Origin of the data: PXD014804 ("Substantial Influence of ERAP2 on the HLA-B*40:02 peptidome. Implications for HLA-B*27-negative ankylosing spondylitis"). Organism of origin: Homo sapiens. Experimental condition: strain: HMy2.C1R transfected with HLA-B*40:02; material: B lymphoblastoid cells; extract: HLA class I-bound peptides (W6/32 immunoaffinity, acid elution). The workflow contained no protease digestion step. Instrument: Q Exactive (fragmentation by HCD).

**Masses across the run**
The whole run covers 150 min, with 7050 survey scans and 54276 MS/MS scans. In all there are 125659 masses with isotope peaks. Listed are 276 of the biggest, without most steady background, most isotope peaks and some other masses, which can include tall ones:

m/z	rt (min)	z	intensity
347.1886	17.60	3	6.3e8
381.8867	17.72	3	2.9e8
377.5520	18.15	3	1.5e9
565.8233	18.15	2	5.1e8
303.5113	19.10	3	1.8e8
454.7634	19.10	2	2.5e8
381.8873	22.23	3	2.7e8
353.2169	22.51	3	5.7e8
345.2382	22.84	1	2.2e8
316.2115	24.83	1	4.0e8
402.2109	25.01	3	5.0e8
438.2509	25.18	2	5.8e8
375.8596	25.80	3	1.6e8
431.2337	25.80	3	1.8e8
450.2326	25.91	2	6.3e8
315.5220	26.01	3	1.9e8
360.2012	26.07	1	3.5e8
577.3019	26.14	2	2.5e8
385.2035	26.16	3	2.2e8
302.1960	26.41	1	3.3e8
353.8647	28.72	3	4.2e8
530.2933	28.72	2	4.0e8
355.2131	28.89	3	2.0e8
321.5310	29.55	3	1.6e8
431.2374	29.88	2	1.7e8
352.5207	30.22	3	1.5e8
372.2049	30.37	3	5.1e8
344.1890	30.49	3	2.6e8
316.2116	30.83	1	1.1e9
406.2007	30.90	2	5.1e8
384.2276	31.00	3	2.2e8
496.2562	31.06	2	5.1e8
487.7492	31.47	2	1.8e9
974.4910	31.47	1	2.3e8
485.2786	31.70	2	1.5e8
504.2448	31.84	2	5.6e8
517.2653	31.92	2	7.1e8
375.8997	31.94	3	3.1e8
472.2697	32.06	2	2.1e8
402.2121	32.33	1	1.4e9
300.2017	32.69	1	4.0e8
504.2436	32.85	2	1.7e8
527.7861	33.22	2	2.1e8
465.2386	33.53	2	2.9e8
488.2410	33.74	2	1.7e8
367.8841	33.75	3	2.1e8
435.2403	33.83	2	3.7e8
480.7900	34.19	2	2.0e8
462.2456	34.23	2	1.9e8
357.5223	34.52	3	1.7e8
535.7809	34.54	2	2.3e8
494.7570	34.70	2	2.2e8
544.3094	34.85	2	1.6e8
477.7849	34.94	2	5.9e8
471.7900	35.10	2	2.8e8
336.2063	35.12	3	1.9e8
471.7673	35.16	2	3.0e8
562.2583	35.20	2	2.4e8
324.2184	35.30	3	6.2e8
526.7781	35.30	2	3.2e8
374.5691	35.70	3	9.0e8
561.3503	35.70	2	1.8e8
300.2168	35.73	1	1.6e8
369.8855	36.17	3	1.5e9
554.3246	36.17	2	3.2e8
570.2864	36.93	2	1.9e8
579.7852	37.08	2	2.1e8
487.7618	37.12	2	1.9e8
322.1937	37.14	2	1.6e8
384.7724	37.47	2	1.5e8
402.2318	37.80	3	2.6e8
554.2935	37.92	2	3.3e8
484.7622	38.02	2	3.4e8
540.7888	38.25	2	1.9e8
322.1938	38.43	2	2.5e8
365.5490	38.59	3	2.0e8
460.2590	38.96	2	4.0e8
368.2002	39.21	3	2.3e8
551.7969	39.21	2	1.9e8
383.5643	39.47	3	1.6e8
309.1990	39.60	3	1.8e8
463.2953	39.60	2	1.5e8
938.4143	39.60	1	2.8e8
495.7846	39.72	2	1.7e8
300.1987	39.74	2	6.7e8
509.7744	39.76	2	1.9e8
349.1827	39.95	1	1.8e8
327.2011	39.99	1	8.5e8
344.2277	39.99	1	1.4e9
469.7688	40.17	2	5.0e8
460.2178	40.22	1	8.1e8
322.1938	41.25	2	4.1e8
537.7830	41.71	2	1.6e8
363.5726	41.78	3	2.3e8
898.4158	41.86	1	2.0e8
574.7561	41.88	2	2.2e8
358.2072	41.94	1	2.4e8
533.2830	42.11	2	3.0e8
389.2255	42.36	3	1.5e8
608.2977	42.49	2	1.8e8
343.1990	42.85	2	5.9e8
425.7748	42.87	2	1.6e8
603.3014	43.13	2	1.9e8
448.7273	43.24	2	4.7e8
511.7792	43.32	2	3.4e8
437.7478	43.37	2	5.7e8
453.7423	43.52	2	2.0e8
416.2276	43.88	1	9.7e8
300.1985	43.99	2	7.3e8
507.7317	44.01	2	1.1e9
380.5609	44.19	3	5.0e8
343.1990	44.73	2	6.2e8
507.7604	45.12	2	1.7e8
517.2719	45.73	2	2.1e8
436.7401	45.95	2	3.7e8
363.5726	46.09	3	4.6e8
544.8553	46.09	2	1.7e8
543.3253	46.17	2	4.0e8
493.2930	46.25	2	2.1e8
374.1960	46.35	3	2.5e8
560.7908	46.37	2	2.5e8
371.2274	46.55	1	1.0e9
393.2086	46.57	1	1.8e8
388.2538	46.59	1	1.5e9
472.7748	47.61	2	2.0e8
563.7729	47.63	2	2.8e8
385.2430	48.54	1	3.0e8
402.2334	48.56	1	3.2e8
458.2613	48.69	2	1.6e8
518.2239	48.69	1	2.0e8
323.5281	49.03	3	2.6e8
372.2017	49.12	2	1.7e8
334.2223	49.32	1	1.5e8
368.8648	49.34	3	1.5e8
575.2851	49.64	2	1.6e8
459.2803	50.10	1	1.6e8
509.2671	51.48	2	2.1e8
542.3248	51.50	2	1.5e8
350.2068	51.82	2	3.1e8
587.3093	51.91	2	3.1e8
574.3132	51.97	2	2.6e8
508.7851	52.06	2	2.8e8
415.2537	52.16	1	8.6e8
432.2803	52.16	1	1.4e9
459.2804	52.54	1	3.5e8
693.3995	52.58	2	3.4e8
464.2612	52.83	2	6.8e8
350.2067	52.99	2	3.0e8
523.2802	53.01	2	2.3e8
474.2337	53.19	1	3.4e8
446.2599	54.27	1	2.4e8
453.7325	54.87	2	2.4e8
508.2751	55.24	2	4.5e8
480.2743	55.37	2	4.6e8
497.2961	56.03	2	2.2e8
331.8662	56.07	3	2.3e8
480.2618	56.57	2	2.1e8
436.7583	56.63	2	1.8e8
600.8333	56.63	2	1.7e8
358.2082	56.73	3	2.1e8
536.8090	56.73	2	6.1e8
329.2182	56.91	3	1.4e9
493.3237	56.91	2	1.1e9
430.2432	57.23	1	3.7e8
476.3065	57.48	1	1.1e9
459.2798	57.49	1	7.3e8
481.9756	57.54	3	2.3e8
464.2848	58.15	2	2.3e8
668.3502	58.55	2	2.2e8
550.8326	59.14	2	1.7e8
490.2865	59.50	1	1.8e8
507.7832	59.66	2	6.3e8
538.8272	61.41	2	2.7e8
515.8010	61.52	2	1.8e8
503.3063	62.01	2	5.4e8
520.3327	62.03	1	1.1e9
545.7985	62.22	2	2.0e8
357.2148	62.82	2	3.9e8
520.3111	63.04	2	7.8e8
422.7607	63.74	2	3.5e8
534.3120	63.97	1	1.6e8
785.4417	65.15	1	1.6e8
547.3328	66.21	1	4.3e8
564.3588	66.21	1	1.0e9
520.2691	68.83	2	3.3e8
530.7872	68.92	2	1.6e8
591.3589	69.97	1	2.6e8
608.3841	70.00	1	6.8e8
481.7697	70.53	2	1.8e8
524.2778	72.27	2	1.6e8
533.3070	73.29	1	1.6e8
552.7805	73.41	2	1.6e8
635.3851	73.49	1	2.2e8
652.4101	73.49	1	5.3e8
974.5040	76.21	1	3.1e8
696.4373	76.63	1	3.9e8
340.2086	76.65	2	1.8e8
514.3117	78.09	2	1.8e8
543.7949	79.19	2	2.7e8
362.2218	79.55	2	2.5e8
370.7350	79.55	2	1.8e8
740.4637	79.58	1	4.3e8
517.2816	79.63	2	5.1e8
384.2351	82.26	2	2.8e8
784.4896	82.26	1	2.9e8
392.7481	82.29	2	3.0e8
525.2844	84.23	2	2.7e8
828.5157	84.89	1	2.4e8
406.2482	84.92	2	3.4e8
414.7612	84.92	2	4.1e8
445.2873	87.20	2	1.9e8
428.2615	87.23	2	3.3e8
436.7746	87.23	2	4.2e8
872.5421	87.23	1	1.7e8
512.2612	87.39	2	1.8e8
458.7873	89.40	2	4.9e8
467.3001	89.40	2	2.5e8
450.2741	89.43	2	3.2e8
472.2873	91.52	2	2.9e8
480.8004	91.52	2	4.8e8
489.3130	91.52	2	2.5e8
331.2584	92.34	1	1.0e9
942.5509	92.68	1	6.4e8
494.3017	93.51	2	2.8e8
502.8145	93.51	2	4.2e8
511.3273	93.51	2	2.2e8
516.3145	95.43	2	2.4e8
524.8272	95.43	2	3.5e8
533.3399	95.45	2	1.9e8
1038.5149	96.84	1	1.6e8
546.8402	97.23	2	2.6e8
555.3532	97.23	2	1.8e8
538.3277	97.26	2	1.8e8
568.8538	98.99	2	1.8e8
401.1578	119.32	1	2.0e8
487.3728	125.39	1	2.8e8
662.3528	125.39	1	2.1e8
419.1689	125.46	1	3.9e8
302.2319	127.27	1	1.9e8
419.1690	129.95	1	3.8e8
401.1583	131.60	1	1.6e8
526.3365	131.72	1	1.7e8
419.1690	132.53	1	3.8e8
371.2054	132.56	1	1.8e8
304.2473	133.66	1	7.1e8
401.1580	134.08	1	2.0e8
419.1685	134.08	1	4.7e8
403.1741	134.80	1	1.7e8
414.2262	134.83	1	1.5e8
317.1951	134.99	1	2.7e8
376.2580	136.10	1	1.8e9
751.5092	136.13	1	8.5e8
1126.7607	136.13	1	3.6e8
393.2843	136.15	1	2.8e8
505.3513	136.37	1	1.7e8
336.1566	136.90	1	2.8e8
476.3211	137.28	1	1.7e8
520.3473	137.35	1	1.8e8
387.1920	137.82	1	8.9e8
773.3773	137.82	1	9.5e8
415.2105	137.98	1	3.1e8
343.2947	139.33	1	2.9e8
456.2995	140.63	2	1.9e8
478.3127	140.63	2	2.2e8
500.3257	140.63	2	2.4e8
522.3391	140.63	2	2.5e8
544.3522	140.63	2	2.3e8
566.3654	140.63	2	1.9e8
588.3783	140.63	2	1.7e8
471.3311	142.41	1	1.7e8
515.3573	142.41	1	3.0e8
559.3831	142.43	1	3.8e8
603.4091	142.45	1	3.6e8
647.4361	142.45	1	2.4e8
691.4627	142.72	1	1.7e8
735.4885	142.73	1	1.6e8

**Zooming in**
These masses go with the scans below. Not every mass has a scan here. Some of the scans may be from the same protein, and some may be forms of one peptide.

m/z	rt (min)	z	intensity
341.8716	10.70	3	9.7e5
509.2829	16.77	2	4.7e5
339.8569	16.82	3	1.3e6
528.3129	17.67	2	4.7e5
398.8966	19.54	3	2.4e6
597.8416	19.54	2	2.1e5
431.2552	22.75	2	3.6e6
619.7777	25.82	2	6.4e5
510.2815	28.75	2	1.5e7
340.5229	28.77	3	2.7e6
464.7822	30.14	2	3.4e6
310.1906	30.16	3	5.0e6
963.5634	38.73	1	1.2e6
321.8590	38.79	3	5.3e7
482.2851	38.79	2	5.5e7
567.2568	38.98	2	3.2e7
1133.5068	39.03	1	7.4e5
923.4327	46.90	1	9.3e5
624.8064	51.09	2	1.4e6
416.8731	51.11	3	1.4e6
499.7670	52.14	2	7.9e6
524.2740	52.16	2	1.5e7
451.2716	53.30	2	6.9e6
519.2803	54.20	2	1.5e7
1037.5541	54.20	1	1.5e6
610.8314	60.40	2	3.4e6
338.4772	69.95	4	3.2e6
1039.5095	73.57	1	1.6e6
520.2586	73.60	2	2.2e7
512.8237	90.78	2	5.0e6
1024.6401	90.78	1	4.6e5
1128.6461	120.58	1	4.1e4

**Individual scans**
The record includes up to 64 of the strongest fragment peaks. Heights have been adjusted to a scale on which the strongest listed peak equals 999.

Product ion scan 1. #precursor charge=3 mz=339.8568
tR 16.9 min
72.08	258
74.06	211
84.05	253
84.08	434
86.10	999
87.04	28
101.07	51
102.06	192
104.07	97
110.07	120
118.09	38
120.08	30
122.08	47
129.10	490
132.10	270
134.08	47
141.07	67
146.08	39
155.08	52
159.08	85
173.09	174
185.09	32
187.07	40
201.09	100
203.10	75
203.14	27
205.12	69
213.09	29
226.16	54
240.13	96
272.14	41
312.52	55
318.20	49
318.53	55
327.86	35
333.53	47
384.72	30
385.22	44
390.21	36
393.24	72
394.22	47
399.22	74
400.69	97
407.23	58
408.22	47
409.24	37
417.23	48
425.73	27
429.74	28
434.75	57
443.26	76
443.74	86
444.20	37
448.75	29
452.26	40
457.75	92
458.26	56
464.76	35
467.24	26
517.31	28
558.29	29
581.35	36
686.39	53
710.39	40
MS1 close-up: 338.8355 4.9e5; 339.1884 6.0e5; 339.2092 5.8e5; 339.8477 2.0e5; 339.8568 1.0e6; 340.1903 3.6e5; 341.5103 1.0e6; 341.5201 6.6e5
Assigned peaks:
* 74.06 = Imm-T
* 84.05 = Imm-E-H2O
* 84.08 = Imm-K-NH3
* 86.10 = Imm-L/I
* 101.07 = Imm-Q
* 102.06 = Imm-E
* 132.10 = y1
* 173.09 = a2
* 201.09 = b2
* 203.14 = y2
* 399.22 = b7-H2O^2
* 408.22 = b7^2
* 409.24 = y7^2
* 443.26 = y4-NH3
* 443.74 = b8^2
* 464.76 = y8-H2O^2
* 558.29 = b5
* 686.39 = b6
Peptide: AEKQTKEAL
Assignment confidence: 95%
Source protein: ATP-binding cassette sub-family F member 1 (ABCF1, Q8NE71)

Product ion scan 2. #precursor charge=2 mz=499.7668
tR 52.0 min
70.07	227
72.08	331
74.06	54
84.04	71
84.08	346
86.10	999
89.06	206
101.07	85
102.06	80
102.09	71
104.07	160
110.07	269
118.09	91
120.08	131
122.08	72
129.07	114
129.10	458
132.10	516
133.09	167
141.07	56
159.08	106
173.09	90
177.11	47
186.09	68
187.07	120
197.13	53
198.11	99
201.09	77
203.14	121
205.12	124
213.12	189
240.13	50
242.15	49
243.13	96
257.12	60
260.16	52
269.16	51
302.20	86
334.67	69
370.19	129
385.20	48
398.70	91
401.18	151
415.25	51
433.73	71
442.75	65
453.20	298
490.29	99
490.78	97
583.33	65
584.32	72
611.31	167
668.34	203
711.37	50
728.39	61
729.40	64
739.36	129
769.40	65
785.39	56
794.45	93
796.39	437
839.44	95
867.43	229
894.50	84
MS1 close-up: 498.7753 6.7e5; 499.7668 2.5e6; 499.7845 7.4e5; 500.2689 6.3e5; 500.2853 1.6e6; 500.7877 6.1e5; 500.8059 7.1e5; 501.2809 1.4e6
Assigned peaks:
* 70.07 = Imm-P
* 84.04 = Imm-E-H2O
* 86.10 = Imm-L/I
* 102.06 = Imm-E
* 132.10 = y1
* 186.09 = GAG internal
* 203.14 = y2
* 242.15 = y3-H2O
* 257.12 = GAGA internal
* 260.16 = y3
* 334.67 = b6^2
* 370.19 = b7^2
* 398.70 = b8^2
* 401.18 = b3
* 611.31 = b5
* 668.34 = b6
* 796.39 = b8
* 839.44 = a9
* 867.43 = b9
Peptide: REDPIGAGAL
Assignment confidence: 99%
Source protein: NADH-ubiquinone oxidoreductase chain 6 (MT-ND6, P03923)

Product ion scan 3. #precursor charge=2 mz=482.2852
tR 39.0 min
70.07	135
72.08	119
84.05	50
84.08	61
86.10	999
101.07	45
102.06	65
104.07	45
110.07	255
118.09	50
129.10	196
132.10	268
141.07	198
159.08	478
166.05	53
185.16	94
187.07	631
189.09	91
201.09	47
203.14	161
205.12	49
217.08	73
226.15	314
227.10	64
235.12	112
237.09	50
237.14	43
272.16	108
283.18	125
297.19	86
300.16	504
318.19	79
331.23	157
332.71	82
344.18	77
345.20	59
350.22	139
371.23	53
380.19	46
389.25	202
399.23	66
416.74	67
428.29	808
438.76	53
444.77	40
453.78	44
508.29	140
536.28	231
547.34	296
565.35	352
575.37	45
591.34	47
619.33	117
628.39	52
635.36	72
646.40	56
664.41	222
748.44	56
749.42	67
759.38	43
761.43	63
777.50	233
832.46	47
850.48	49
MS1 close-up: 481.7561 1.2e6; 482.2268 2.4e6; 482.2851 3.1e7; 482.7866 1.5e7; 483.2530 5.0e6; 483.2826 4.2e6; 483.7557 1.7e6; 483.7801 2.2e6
Assigned peaks:
* 70.07 = Imm-P
* 72.08 = Imm-V
* 84.05 = Imm-E-H2O
* 84.08 = Imm-K-NH3
* 86.10 = Imm-L/I
* 102.06 = Imm-E
* 110.07 = Imm-H
* 132.10 = y1
* 159.08 = a2
* 187.07 = b2
* 203.14 = y2
* 226.15 = PK internal
* 235.12 = HP internal
* 237.14 = VH internal
* 272.16 = a3
* 283.18 = y5^2
* 297.19 = PKA internal
* 300.16 = b3
* 331.23 = y3
* 332.71 = y6^2
* 350.22 = LVH internal
* 371.23 = a4
* 389.25 = y7^2
* 399.23 = b4
* 416.74 = b8^2
* 428.29 = y4
* 444.77 = y8-H2O^2
* 453.78 = y8^2
* 508.29 = a5
* 536.28 = b5
* 565.35 = y5
* 664.41 = y6
* 761.43 = b7
* 777.50 = y7
* 832.46 = b8
Peptide: GELVHPKAL
Assignment confidence: 99%
Source protein: Heterochromatin protein 1-binding protein 3 (HP1BP3, Q5SSJ5)

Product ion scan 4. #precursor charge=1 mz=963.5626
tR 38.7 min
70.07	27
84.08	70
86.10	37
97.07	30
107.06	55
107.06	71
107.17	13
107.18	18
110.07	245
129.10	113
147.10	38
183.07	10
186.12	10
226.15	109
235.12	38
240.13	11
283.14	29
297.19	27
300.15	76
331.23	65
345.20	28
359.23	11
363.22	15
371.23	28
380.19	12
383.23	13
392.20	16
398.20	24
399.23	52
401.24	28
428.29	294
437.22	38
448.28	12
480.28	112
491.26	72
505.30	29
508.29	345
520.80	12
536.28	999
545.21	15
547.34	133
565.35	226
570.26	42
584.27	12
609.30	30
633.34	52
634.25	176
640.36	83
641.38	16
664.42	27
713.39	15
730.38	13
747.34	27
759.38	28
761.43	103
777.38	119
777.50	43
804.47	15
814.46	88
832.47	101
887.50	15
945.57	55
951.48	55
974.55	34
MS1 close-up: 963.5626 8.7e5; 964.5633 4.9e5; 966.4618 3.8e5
Same neutral mass as scan 3, at another charge and at about the same time. The peaks in common include that scan's b5, b7, b8, y3, y4, y5, y6 and y7.
Assigned peaks:
* 70.07 = Imm-P
* 84.08 = Imm-K-NH3
* 86.10 = Imm-L/I
* 110.07 = Imm-H
* 226.15 = PK internal
* 235.12 = HP internal
* 297.19 = PKA internal
* 300.15 = b3
* 331.23 = y3
* 363.22 = HPK internal
* 371.23 = a4
* 399.23 = b4
* 428.29 = y4
* 508.29 = a5
* 536.28 = b5
* 565.35 = y5
* 633.34 = b6
* 664.42 = y6
* 761.43 = b7
* 777.50 = y7
* 804.47 = a8
* 814.46 = b8-H2O
* 832.47 = b8
Peptide: GELVHPKAL
Assignment confidence: 99%
Source protein: Heterochromatin protein 1-binding protein 3 (HP1BP3, Q5SSJ5)
Probably mixed in: GEPATQM[+15.9949]TL/1 at m/z 963.45, with y3 380.19, b6 584.27, y5 609.30, y7 777.38

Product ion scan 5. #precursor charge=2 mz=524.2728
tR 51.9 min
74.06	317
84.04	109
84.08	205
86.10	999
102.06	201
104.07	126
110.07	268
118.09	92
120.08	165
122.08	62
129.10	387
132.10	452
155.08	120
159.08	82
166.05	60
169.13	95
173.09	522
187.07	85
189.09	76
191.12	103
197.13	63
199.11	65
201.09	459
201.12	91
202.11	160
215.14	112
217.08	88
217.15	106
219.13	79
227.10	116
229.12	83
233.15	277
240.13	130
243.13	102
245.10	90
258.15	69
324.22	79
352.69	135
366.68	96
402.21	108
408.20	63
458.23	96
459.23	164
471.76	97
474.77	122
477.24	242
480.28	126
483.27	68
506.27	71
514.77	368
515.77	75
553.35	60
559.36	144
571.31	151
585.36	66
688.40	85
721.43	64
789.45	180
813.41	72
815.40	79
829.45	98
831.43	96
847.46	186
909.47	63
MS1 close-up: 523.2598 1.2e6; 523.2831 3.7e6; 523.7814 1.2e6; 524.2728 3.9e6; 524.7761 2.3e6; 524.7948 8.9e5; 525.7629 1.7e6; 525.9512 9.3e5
Assigned peaks:
* 74.06 = Imm-T
* 84.04 = Imm-E-H2O
* 84.08 = Imm-K-NH3
* 86.10 = Imm-L/I
* 102.06 = Imm-E
* 132.10 = y1
* 173.09 = a2
* 201.09 = b2
* 215.14 = y2-H2O
* 233.15 = y2
* 240.13 = EK-H2O internal
* 245.10 = PM[+15.9949] internal
* 258.15 = EK internal
* 408.20 = b7^2
* 458.23 = b4
* 459.23 = y4-H2O
* 477.24 = y4
* 571.31 = b5
* 815.40 = b7
* 829.45 = y7-H2O
* 847.46 = y7
Peptide: AEEKLPM[+15.9949]TL
Assignment confidence: 99%
Source protein: Pre-mRNA-splicing factor 18 (PRPF18, Q99633)

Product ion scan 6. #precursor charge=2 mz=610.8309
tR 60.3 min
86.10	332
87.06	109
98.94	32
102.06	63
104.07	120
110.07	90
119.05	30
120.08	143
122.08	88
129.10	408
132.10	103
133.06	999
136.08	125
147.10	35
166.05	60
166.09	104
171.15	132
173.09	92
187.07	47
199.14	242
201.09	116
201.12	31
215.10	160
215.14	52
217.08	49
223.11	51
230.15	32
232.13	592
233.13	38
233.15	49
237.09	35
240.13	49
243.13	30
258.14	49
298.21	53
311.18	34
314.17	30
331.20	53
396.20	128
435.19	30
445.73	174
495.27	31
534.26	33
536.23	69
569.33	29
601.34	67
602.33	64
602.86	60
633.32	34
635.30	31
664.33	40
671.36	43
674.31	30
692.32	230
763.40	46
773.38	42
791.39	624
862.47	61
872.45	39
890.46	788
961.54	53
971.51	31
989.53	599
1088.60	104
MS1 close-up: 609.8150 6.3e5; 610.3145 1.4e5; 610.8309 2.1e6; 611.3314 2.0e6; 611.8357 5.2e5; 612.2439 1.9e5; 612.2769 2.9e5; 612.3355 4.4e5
Assigned peaks:
* 87.06 = Imm-N
* 102.06 = Imm-E
* 133.06 = y1
* 136.08 = Imm-Y
* 171.15 = VV-CO internal
* 199.14 = VV internal
* 215.10 = y2-NH3
* 230.15 = a2
* 232.13 = y2
* 233.13 = y2 M+1
* 240.13 = b2-H2O
* 258.14 = b2
* 298.21 = VVV internal
* 314.17 = y3-NH3
* 331.20 = y3
* 396.20 = b7^2
* 435.19 = YDGV internal
* 445.73 = b8^2
* 495.27 = b9^2
* 536.23 = b4
* 664.33 = a6
* 692.32 = b6
* 763.40 = a7
* 773.38 = b7-H2O
* 791.39 = b7
* 862.47 = a8
* 872.45 = b8-H2O
* 890.46 = b8
* 971.51 = b9-H2O
* 989.53 = b9
* 1088.60 = b10
Peptide: KEYDGVVVVVN
Assignment confidence: 99%
Source protein: NADH-ubiquinone oxidoreductase chain 6 (MT-ND6, P03923)

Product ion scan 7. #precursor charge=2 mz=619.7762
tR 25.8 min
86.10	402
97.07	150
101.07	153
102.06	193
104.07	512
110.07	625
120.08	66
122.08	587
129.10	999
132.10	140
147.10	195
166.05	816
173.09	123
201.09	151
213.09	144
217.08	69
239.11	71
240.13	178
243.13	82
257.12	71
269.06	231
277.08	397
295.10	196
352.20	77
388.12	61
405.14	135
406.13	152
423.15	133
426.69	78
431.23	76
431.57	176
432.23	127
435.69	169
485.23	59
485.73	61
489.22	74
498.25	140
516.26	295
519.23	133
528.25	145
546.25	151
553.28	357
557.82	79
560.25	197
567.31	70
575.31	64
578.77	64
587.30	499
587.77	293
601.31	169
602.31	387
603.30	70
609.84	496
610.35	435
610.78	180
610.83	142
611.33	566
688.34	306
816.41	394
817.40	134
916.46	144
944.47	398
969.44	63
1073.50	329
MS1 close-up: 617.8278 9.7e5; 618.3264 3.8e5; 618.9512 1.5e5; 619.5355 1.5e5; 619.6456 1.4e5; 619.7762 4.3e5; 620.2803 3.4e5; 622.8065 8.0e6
Assigned peaks:
* 101.07 = Imm-Q
* 102.06 = Imm-E
* 166.05 = y1
* 277.08 = y2-H2O
* 295.10 = y2
* 405.14 = y3-H2O
* 406.13 = y3-NH3
* 423.15 = y3
* 498.25 = b4-H2O
* 516.26 = b4
* 528.25 = b9-H2O^2
* 587.30 = b5
* 610.78 = parent-H2O^2
* 688.34 = b6
* 816.41 = b7
* 916.46 = a8
* 944.47 = b8
* 1073.50 = b9
Peptide: REMVATQQEM[+15.9949]
Assignment confidence: 99%
Source protein: NADH dehydrogenase [ubiquinone] 1 beta subcomplex subunit 7 (NDUFB7, P17568)

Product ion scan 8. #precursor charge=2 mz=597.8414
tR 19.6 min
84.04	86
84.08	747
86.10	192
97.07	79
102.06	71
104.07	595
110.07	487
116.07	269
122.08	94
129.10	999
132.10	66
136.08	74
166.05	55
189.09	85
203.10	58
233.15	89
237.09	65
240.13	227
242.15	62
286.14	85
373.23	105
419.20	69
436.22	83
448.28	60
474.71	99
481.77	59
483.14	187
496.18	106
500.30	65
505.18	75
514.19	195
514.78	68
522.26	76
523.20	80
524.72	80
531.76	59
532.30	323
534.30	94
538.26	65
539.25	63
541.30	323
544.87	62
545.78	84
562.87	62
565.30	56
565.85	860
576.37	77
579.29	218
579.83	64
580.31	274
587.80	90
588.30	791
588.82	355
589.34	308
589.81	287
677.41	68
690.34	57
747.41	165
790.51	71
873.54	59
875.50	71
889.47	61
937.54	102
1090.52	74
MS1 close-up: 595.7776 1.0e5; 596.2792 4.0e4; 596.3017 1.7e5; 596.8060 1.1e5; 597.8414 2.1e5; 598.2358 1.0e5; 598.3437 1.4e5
Assigned peaks:
* 84.04 = Imm-E-H2O
* 84.08 = Imm-K-NH3
* 86.10 = Imm-L/I
* 102.06 = Imm-E
* 132.10 = y1
* 233.15 = y2
* 240.13 = b2-H2O
* 448.28 = y4
* 481.77 = b8^2
* 532.30 = b9^2
* 576.37 = y5
* 589.34 = parent-NH3^2
* 677.41 = y6
* 747.41 = b6
* 790.51 = y7
* 873.54 = y8-CH4SO
* 875.50 = b7
* 937.54 = y8
Peptide: KEM[+15.9949]LTKKSTL
Assignment confidence: 99%
Source protein: Splicing factor 3A subunit 3 (SF3A3, Q12874)

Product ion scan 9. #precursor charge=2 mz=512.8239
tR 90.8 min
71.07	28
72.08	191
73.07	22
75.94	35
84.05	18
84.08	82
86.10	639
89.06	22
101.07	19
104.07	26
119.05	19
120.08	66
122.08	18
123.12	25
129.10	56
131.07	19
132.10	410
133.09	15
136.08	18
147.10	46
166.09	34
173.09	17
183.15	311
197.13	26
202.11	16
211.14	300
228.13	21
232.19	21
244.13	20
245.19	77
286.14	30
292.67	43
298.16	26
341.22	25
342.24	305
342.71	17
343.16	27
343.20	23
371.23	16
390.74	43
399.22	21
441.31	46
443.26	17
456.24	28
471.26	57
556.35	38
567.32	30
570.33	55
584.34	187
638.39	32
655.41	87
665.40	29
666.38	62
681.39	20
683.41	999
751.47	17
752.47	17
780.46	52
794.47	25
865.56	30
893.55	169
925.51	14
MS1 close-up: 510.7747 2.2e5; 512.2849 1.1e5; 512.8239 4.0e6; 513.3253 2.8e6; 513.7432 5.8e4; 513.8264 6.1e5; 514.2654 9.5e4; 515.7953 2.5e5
Assigned peaks:
* 72.08 = Imm-V
* 84.08 = Imm-K-NH3
* 86.10 = Imm-L/I
* 132.10 = y1
* 183.15 = PI-CO internal
* 197.13 = VP internal
* 211.14 = PI internal
* 228.13 = NL internal
* 244.13 = b2
* 245.19 = y2
* 292.67 = b5^2
* 341.22 = NLI internal
* 342.24 = y3
* 343.16 = DNL internal
* 390.74 = b7^2
* 441.31 = y4
* 443.26 = a4
* 471.26 = b4
* 556.35 = a5
* 567.32 = b5-NH3
* 584.34 = b5
* 655.41 = a6
* 665.40 = b6-H2O
* 666.38 = b6-NH3
* 683.41 = b6
* 752.47 = a7
* 780.46 = b7
* 865.56 = a8
* 893.55 = b8
Peptide: KDNLIVPIL
Assignment confidence: 99%
Source protein: MOB-like protein phocein (MOB4, Q9Y3A3)

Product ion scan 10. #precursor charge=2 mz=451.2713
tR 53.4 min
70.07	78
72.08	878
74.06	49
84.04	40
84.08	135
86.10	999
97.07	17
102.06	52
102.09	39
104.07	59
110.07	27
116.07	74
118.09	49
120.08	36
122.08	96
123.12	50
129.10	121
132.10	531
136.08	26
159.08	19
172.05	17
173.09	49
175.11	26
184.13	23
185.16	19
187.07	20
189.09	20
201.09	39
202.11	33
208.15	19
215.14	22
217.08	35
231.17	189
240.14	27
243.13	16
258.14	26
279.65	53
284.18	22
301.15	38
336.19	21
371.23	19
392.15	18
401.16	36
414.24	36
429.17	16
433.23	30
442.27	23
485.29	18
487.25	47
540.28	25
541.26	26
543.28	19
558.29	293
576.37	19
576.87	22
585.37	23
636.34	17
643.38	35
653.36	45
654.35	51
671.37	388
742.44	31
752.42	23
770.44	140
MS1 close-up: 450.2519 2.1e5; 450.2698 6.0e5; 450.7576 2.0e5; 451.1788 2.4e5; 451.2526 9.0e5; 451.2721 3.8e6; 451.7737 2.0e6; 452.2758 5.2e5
Assigned peaks:
* 72.08 = Imm-V
* 74.06 = Imm-T
* 84.04 = Imm-E-H2O
* 84.08 = Imm-K-NH3
* 86.10 = Imm-L/I
* 102.06 = Imm-E
* 132.10 = y1
* 231.17 = y2
* 240.14 = b2-H2O
* 258.14 = b2
* 279.65 = b5^2
* 301.15 = TQA internal
* 336.19 = b6^2
* 414.24 = TQAL internal
* 442.27 = parent-H2O^2
* 487.25 = b4
* 540.28 = b5-H2O
* 541.26 = b5-NH3
* 558.29 = b5
* 643.38 = a6
* 653.36 = b6-H2O
* 654.35 = b6-NH3
* 671.37 = b6
* 742.44 = a7
* 752.42 = b7-H2O
* 770.44 = b7
Peptide: KETQALVL
Assignment confidence: 90%
Source protein: Eukaryotic initiation factor 4A-II (EIF4A2, Q14240)

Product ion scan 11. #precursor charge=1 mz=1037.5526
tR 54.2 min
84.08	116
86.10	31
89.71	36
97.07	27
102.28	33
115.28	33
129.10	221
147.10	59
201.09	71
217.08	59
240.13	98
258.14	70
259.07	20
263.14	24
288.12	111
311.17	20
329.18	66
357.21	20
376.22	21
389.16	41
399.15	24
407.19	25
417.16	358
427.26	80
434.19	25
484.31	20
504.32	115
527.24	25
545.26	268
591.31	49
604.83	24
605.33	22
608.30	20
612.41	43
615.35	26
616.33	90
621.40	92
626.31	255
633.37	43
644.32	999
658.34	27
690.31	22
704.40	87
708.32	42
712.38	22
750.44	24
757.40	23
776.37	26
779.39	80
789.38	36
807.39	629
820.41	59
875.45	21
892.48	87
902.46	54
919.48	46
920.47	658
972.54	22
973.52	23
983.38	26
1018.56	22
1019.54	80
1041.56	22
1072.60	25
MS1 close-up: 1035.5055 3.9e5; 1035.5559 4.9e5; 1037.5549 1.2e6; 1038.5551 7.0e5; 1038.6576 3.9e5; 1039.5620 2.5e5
Assigned peaks:
* 84.08 = Imm-K-NH3
* 86.10 = Imm-L/I
* 201.09 = EA internal
* 217.08 = b2
* 240.13 = EK-H2O internal
* 258.14 = EK internal
* 263.14 = VY internal
* 288.12 = b3
* 311.17 = AEK-H2O internal
* 329.18 = AEK internal
* 357.21 = EKV internal
* 376.22 = y3-H2O
* 389.16 = a4
* 399.15 = b4-H2O
* 417.16 = b4
* 504.32 = KVYI internal
* 527.24 = b5-H2O
* 545.26 = b5
* 616.33 = a6
* 621.40 = y5
* 626.31 = b6-H2O
* 644.32 = b6
* 750.44 = y6
* 779.39 = a7
* 789.38 = b7-H2O
* 807.39 = b7
* 892.48 = a8
* 902.46 = b8-H2O
* 920.47 = b8
* 1019.54 = parent-H2O
Peptide: SEAEKVYIV
Assignment confidence: 99%
Source protein: Exosome complex component RRP42 (EXOSC7, Q15024)

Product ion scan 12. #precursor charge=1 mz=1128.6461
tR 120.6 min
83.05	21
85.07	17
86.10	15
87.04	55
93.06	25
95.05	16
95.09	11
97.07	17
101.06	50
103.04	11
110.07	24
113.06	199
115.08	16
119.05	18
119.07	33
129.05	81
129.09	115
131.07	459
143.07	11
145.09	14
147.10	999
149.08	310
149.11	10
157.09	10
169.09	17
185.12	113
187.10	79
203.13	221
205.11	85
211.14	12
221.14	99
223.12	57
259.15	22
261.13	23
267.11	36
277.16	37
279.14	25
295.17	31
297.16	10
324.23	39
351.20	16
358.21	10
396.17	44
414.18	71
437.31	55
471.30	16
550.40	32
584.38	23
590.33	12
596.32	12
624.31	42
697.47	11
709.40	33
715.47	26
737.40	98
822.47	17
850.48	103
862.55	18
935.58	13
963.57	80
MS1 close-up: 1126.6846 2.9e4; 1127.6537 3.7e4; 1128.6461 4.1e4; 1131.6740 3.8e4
Assigned peaks:
* 86.10 = Imm-L/I
* 110.07 = Imm-H
* 267.11 = b2
* 414.18 = b3
* 596.32 = a5
* 624.31 = b5
* 709.40 = a6
* 715.47 = y6
* 737.40 = b6
* 850.48 = b7
* 862.55 = y7
* 935.58 = a8
* 963.57 = b8
Peptide: HEFPLILIF
Assignment confidence: 90%
Source protein: Origin recognition complex subunit 3 (ORC3, Q9UBD5)

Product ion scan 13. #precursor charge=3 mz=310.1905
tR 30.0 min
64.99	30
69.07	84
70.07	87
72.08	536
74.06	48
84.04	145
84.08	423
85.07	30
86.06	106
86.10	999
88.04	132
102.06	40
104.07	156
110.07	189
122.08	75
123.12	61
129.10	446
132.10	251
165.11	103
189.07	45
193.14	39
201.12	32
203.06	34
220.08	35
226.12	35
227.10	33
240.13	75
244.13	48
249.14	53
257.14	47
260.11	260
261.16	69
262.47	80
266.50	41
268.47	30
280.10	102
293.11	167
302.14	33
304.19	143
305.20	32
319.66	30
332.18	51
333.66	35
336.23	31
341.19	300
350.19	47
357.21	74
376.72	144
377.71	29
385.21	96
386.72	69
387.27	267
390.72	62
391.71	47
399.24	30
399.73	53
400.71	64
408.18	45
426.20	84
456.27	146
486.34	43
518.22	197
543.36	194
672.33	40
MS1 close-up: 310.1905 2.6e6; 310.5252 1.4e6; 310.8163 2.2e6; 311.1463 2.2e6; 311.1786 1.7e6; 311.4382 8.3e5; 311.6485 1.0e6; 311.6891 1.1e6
Assigned peaks:
* 72.08 = Imm-V
* 84.04 = Imm-E-H2O
* 84.08 = Imm-K-NH3
* 86.10 = Imm-L/I
* 102.06 = Imm-E
* 132.10 = y1
* 304.19 = parent-H2O^3
* 336.23 = y6^2
* 341.19 = b6-NH3^2
* 387.27 = y3
* 390.72 = b7-NH3^2
* 426.20 = b4-NH3
* 486.34 = y4
* 543.36 = y5
Peptide: QEKGVRVL
Assignment confidence: 99%
Source protein: Actin-related protein 2 (ACTR2, P61160)

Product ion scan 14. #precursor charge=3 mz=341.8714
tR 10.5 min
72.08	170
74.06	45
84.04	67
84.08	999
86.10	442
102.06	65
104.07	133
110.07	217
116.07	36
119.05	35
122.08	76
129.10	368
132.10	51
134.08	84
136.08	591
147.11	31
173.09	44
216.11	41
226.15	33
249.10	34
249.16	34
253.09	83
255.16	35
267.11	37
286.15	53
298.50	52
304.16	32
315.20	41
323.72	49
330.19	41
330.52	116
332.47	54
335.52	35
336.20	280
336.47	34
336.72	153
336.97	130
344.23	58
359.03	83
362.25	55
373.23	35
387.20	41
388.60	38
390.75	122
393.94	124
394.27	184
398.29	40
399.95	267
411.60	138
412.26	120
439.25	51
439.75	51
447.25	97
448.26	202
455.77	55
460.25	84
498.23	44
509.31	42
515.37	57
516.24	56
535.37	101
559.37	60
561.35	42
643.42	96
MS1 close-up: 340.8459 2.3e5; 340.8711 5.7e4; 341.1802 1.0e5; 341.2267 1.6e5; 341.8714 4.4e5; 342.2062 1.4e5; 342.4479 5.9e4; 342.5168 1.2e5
Assigned peaks:
* 72.08 = Imm-V
* 84.04 = Imm-Q-NH3
* 84.08 = Imm-K-NH3
* 86.10 = Imm-L/I
* 110.07 = Imm-H
* 132.10 = y1
* 336.20 = parent-NH3^3
* 390.75 = y6^2
* 398.29 = y3-H2O
* 439.25 = y7-H2O^2
* 439.75 = y7-NH3^2
* 448.26 = y7^2
* 515.37 = y4
* 643.42 = y5
Peptide: KDHQVRKL
Assignment confidence: 90%
Source protein: Tuberin (TSC2, P49815)

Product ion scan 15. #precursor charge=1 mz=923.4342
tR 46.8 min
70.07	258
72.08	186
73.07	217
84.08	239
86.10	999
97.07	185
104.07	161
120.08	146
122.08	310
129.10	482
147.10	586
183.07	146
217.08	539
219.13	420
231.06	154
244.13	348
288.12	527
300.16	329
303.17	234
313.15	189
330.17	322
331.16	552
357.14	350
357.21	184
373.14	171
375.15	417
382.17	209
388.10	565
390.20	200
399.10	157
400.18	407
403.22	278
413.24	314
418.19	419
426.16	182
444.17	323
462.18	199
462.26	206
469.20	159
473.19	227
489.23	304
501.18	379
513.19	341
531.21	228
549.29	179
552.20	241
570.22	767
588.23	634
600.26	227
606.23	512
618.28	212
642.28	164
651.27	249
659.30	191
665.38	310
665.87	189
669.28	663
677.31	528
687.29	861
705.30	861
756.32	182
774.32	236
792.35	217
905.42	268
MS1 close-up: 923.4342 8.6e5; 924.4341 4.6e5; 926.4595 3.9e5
Assigned peaks:
* 72.08 = Imm-V
* 86.10 = Imm-L/I
* 217.08 = b2
* 219.13 = y2
* 244.13 = SGV internal
* 288.12 = b3
* 331.16 = SSGV internal
* 357.21 = y4-H2O
* 375.15 = b4
* 462.18 = b5
* 462.26 = y5
* 531.21 = b6-H2O
* 549.29 = y6
* 588.23 = b7-H2O
* 606.23 = b7
* 677.31 = a8
* 687.29 = b8-H2O
* 705.30 = b8
* 774.32 = b9-H2O
* 905.42 = parent-H2O
Peptide: SEASSSGVSL
Assignment confidence: 99%
Source protein: Protein strawberry notch homolog 2 (SBNO2, Q9Y2G9)

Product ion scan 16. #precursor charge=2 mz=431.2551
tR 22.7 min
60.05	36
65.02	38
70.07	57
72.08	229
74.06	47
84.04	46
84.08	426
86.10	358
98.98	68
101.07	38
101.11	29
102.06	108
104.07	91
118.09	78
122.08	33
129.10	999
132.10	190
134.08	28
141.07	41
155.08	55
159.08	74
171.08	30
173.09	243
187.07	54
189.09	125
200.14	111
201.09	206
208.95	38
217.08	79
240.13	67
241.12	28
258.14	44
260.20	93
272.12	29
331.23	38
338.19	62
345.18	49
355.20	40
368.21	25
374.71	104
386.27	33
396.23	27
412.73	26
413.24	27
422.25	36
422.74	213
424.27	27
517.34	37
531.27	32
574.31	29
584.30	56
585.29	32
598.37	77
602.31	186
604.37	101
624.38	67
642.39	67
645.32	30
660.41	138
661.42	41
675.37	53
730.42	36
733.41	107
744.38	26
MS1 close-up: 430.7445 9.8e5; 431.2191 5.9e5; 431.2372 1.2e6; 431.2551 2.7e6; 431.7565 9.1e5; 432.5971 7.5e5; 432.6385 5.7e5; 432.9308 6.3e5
Assigned peaks:
* 60.05 = Imm-S
* 72.08 = Imm-V
* 84.04 = Imm-E-H2O
* 84.08 = Imm-K-NH3
* 86.10 = Imm-L/I
* 101.11 = a1
* 102.06 = Imm-E
* 132.10 = y1
* 240.13 = b2-H2O
* 241.12 = b2-NH3
* 258.14 = b2
* 260.20 = y2
* 331.23 = y3
* 345.18 = b3
* 422.25 = parent-H2O^2
* 422.74 = parent-NH3^2
* 517.34 = y5
* 531.27 = b5
* 584.30 = b6-H2O
* 585.29 = b6-NH3
* 602.31 = b6
* 604.37 = y6
* 730.42 = b7
* 733.41 = y7
Peptide: KESSVAKL
Assignment confidence: 95%
Source protein: MOB-like protein phocein (MOB4, Q9Y3A3)

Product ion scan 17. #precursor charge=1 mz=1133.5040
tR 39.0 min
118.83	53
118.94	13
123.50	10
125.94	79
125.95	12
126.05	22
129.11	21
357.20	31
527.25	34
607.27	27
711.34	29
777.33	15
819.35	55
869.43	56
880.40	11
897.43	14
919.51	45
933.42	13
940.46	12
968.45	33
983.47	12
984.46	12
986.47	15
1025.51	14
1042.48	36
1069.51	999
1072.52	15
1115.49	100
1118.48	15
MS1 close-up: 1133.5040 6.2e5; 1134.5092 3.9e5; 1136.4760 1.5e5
Assigned peaks:
* 357.20 = b3
* 711.34 = b6
* 777.33 = y6
* 869.43 = a7
* 880.40 = b7-NH3
* 897.43 = b7
* 933.42 = y7
* 940.46 = a8
* 968.45 = b8
* 1069.51 = parent-CH4SO
* 1115.49 = parent-H2O
Peptide: AERPQEWAM[+15.9949]
Assignment confidence: 90%
Source protein: NF-kappa-B inhibitor alpha (NFKBIA, P25963)

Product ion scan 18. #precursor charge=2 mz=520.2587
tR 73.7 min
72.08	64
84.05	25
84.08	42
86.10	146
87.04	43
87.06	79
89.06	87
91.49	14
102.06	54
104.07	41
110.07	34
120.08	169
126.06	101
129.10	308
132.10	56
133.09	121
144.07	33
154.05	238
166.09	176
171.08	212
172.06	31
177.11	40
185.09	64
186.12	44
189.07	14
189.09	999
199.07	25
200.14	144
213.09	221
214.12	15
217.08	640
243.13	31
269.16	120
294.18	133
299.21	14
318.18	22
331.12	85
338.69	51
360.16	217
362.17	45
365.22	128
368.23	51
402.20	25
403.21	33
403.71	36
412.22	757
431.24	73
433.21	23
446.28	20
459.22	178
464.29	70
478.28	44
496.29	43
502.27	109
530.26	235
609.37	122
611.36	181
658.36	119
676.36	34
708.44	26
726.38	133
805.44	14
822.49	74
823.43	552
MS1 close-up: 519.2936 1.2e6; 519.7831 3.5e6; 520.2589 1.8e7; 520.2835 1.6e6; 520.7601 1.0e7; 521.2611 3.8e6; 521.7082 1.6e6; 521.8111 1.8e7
Assigned peaks:
* 72.08 = Imm-V
* 84.05 = Imm-E-H2O
* 84.08 = Imm-K-NH3
* 102.06 = Imm-E
* 120.08 = Imm-F
* 166.09 = y1
* 185.09 = PD-CO internal
* 189.09 = a2
* 199.07 = b2-H2O
* 200.14 = AK internal
* 213.09 = PD internal
* 217.08 = b2
* 294.18 = y2
* 299.21 = VAK internal
* 318.18 = FVA internal
* 360.16 = PDF internal
* 362.17 = DFV internal
* 365.22 = y3
* 403.21 = y7-H2O^2
* 403.71 = y7-NH3^2
* 412.22 = y7^2
* 433.21 = DFVA internal
* 459.22 = PDFV internal
* 464.29 = y4
* 530.26 = PDFVA internal
* 611.36 = y5
* 658.36 = PDFVAK internal
* 726.38 = y6
* 823.43 = y7
Peptide: SEPDFVAKF
Assignment confidence: 98%
Source protein: Uncharacterized protein C14orf119 (C14orf119, Q9NWQ9)

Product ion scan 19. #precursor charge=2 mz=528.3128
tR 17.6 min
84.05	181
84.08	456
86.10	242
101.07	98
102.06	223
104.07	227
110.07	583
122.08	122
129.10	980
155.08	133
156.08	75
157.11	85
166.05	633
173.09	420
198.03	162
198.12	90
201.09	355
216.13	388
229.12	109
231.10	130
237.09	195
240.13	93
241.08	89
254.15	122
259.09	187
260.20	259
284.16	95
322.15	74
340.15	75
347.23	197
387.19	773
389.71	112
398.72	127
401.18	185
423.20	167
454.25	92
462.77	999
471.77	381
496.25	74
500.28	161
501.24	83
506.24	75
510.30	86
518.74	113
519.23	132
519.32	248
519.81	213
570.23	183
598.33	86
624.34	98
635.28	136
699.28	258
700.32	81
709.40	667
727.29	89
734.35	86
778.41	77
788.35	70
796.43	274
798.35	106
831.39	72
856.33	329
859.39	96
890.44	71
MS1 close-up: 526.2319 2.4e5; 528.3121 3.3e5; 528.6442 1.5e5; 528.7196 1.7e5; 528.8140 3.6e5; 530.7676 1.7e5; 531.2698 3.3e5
Assigned peaks:
* 84.05 = Imm-E-H2O
* 84.08 = Imm-K-NH3
* 86.10 = Imm-L/I
* 102.06 = Imm-E
* 260.20 = y2
* 347.23 = y3
* 389.71 = b7-H2O^2
* 398.72 = b7^2
* 454.25 = b8-NH3^2
* 462.77 = b8^2
* 709.40 = b6
* 796.43 = b7
Peptide: RETPPKSKL
Assignment confidence: 75%
Source protein: Heterochromatin protein 1-binding protein 3 (HP1BP3, Q5SSJ5), if the peptide is right

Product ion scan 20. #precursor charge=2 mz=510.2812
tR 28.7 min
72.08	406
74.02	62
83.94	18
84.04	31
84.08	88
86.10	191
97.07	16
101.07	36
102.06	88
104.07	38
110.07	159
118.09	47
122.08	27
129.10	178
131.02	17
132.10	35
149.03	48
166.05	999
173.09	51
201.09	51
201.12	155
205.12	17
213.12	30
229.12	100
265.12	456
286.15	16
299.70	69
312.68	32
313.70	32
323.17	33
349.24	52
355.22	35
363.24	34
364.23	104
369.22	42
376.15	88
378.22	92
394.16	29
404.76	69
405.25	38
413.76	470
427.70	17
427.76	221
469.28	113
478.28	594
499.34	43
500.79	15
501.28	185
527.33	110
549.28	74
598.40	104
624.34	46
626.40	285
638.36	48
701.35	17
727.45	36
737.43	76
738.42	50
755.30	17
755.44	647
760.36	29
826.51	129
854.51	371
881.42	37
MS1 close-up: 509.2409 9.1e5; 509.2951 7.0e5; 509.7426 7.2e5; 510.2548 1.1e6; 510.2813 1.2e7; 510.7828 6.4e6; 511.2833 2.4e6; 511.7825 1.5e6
Assigned peaks:
* 72.08 = Imm-V
* 84.04 = Imm-E-H2O
* 84.08 = Imm-K-NH3
* 86.10 = Imm-L/I
* 102.06 = Imm-E
* 166.05 = y1
* 201.12 = y2-CH4SO
* 229.12 = VE internal
* 265.12 = y2
* 286.15 = b2
* 313.70 = b5^2
* 369.22 = b6-H2O^2
* 376.15 = y3-H2O
* 378.22 = b6^2
* 394.16 = y3
* 427.76 = b7^2
* 478.28 = parent-CH4SO^2
* 499.34 = a4
* 501.28 = parent-H2O^2
* 527.33 = b4
* 598.40 = a5
* 626.40 = b5
* 727.45 = a6
* 737.43 = b6-H2O
* 755.44 = b6
* 826.51 = a7
* 854.51 = b7
Peptide: REKIVEVM[+15.9949]
Assignment confidence: 99%
Source protein: Actin-related protein 2 (ACTR2, P61160)

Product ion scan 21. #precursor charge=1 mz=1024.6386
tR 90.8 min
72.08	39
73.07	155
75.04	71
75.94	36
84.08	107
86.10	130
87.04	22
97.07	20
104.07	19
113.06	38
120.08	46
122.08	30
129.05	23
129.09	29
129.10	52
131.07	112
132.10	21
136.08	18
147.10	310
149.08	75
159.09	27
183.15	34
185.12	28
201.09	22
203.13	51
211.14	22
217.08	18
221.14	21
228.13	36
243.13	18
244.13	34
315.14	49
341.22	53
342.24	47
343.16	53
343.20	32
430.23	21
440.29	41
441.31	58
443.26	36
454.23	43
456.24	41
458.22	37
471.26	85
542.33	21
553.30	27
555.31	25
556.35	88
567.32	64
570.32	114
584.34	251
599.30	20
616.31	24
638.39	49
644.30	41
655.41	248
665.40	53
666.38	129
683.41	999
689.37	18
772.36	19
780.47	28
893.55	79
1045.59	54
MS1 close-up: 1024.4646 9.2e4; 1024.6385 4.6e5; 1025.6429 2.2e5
The same neutral mass as scan 9, at another charge and at about the same time. Shared peaks include that scan's b4, b5, b6, b7, b8, y1, y3 and y4.
Assigned peaks:
* 72.08 = Imm-V
* 84.08 = Imm-K-NH3
* 86.10 = Imm-L/I
* 132.10 = y1
* 183.15 = PI-CO internal
* 211.14 = PI internal
* 228.13 = NL internal
* 244.13 = b2
* 341.22 = NLI internal
* 342.24 = y3
* 343.16 = DNL internal
* 440.29 = NLIV internal
* 441.31 = y4
* 454.23 = b4-NH3
* 456.24 = DNLI internal
* 471.26 = b4
* 556.35 = a5
* 567.32 = b5-NH3
* 584.34 = b5
* 655.41 = a6
* 665.40 = b6-H2O
* 666.38 = b6-NH3
* 683.41 = b6
* 780.47 = b7
* 893.55 = b8
Peptide: KDNLIVPIL
Assignment confidence: 99%
Source protein: MOB-like protein phocein (MOB4, Q9Y3A3)

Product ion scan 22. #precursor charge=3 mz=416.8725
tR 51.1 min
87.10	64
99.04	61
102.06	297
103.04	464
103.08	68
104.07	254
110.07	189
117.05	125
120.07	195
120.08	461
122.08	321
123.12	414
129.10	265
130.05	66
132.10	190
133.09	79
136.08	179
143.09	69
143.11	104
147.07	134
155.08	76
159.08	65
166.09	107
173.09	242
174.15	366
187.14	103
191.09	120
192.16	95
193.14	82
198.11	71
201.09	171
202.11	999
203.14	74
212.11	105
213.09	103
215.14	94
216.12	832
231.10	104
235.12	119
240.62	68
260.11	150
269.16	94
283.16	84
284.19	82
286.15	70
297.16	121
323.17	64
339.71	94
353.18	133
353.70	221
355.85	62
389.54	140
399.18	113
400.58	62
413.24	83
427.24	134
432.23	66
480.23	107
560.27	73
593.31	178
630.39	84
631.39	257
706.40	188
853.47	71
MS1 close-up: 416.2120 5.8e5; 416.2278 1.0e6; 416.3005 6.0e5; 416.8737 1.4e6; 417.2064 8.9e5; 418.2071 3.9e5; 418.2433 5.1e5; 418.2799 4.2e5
Assigned peaks:
* 102.06 = y1-H2O
* 110.07 = Imm-H
* 120.07 = y1
* 120.08 = Imm-F
* 212.11 = b3^2
* 231.10 = y2-H2O
* 240.62 = b4^2
* 286.15 = b2
* 297.16 = b5^2
* 353.70 = b6^2
* 427.24 = b7^2
* 480.23 = b4
* 593.31 = b5
* 706.40 = b6
* 853.47 = b7
Peptide: REHGLIFM[+15.9949]ET
Assignment confidence: 99%
Source protein: Ras-related protein Rab-2A (RAB2A, P61019) (or a close relative)

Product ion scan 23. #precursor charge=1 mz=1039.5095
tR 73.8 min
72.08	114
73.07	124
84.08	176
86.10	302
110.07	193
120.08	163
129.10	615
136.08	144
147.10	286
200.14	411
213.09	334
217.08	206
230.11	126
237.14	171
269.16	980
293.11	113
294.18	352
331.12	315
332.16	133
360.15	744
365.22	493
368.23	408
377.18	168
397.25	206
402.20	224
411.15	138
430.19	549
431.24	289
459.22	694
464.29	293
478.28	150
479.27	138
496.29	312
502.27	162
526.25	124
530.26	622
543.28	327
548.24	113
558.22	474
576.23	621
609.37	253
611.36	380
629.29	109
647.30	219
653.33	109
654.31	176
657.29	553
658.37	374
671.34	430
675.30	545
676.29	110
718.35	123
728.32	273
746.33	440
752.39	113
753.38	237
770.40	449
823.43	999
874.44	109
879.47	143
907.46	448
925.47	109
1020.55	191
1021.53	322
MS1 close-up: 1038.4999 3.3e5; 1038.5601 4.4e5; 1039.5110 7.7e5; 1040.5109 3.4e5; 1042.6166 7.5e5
The same neutral mass as scan 18, at another charge and at about the same time. Recurring here: scan 18's b2, y2, y3, y4, y5 and y7.
Assigned peaks:
* 72.08 = Imm-V
* 84.08 = Imm-K-NH3
* 120.08 = Imm-F
* 217.08 = b2
* 294.18 = y2
* 360.15 = PDF internal
* 365.22 = y3
* 411.15 = b4-H2O
* 459.22 = PDFV internal
* 464.29 = y4
* 530.26 = PDFVA internal
* 558.22 = b5-H2O
* 576.23 = b5
* 611.36 = y5
* 647.30 = a6
* 657.29 = b6-H2O
* 675.30 = b6
* 728.32 = b7-H2O
* 746.33 = b7
* 823.43 = y7
Peptide: SEPDFVAKF
Assignment confidence: 99%
Source protein: Uncharacterized protein C14orf119 (C14orf119, Q9NWQ9)

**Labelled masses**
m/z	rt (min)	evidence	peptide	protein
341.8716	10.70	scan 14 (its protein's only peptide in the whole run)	KDHQVRKL	TSC2 (rests on one peptide)
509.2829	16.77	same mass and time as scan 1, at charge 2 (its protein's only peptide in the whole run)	AEKQTKEAL	ABCF1 (rests on one peptide)
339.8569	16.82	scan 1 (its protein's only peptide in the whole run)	AEKQTKEAL	ABCF1 (rests on one peptide)
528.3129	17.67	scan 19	RETPPKSKL (uncertain)	HP1BP3, if the peptide is right
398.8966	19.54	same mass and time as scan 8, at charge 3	KEM[+15.9949]LTKKSTL	SF3A3
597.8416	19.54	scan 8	KEM[+15.9949]LTKKSTL	SF3A3
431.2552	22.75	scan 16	KESSVAKL	MOB4
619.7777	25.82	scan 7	REMVATQQEM[+15.9949]	NDUFB7
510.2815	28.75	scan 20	REKIVEVM[+15.9949]	ACTR2
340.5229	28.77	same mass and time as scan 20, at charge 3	REKIVEVM[+15.9949]	ACTR2
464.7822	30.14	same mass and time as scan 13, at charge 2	QEKGVRVL	ACTR2
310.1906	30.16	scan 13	QEKGVRVL	ACTR2
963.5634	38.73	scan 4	GELVHPKAL	HP1BP3
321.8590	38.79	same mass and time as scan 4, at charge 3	GELVHPKAL	HP1BP3
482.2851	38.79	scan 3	GELVHPKAL	HP1BP3
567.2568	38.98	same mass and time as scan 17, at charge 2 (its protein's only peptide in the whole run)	AERPQEWAM[+15.9949]	NFKBIA (rests on one peptide)
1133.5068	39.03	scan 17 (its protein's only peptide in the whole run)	AERPQEWAM[+15.9949]	NFKBIA (rests on one peptide)
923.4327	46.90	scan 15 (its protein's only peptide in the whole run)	SEASSSGVSL	SBNO2 (rests on one peptide)
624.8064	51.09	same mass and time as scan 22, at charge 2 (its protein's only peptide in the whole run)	REHGLIFM[+15.9949]ET	RAB2A (or a close relative) (rests on one peptide)
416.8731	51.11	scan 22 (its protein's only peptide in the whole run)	REHGLIFM[+15.9949]ET	RAB2A (or a close relative) (rests on one peptide)
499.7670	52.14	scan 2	REDPIGAGAL	MT-ND6
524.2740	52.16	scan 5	AEEKLPM[+15.9949]TL	PRPF18
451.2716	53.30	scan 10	KETQALVL	EIF4A2
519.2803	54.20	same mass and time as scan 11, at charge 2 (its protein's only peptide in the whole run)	SEAEKVYIV	EXOSC7 (rests on one peptide)
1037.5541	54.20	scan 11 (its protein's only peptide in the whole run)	SEAEKVYIV	EXOSC7 (rests on one peptide)
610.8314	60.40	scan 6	KEYDGVVVVVN	MT-ND6
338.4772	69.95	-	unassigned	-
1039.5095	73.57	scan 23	SEPDFVAKF	C14orf119
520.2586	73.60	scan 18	SEPDFVAKF	C14orf119
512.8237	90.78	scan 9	KDNLIVPIL	MOB4
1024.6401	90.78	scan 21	KDNLIVPIL	MOB4
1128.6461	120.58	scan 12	HEFPLILIF	ORC3

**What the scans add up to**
- Scans 2 and 6: 2 peptides of NADH-ubiquinone oxidoreductase chain 6 (MT-ND6, P03923). These scans cover residues 107-117 and 136-145 of its 174 residues.
- Scans 9, 16 and 21: 2 peptides of MOB-like protein phocein (MOB4, Q9Y3A3). These scans cover residues 149-156 and 203-211 of its 225 residues.
- Scans 13 and 20: 2 peptides of Actin-related protein 2 (ACTR2, P61160). These scans cover residues 120-127 and 379-386 of its 394 residues.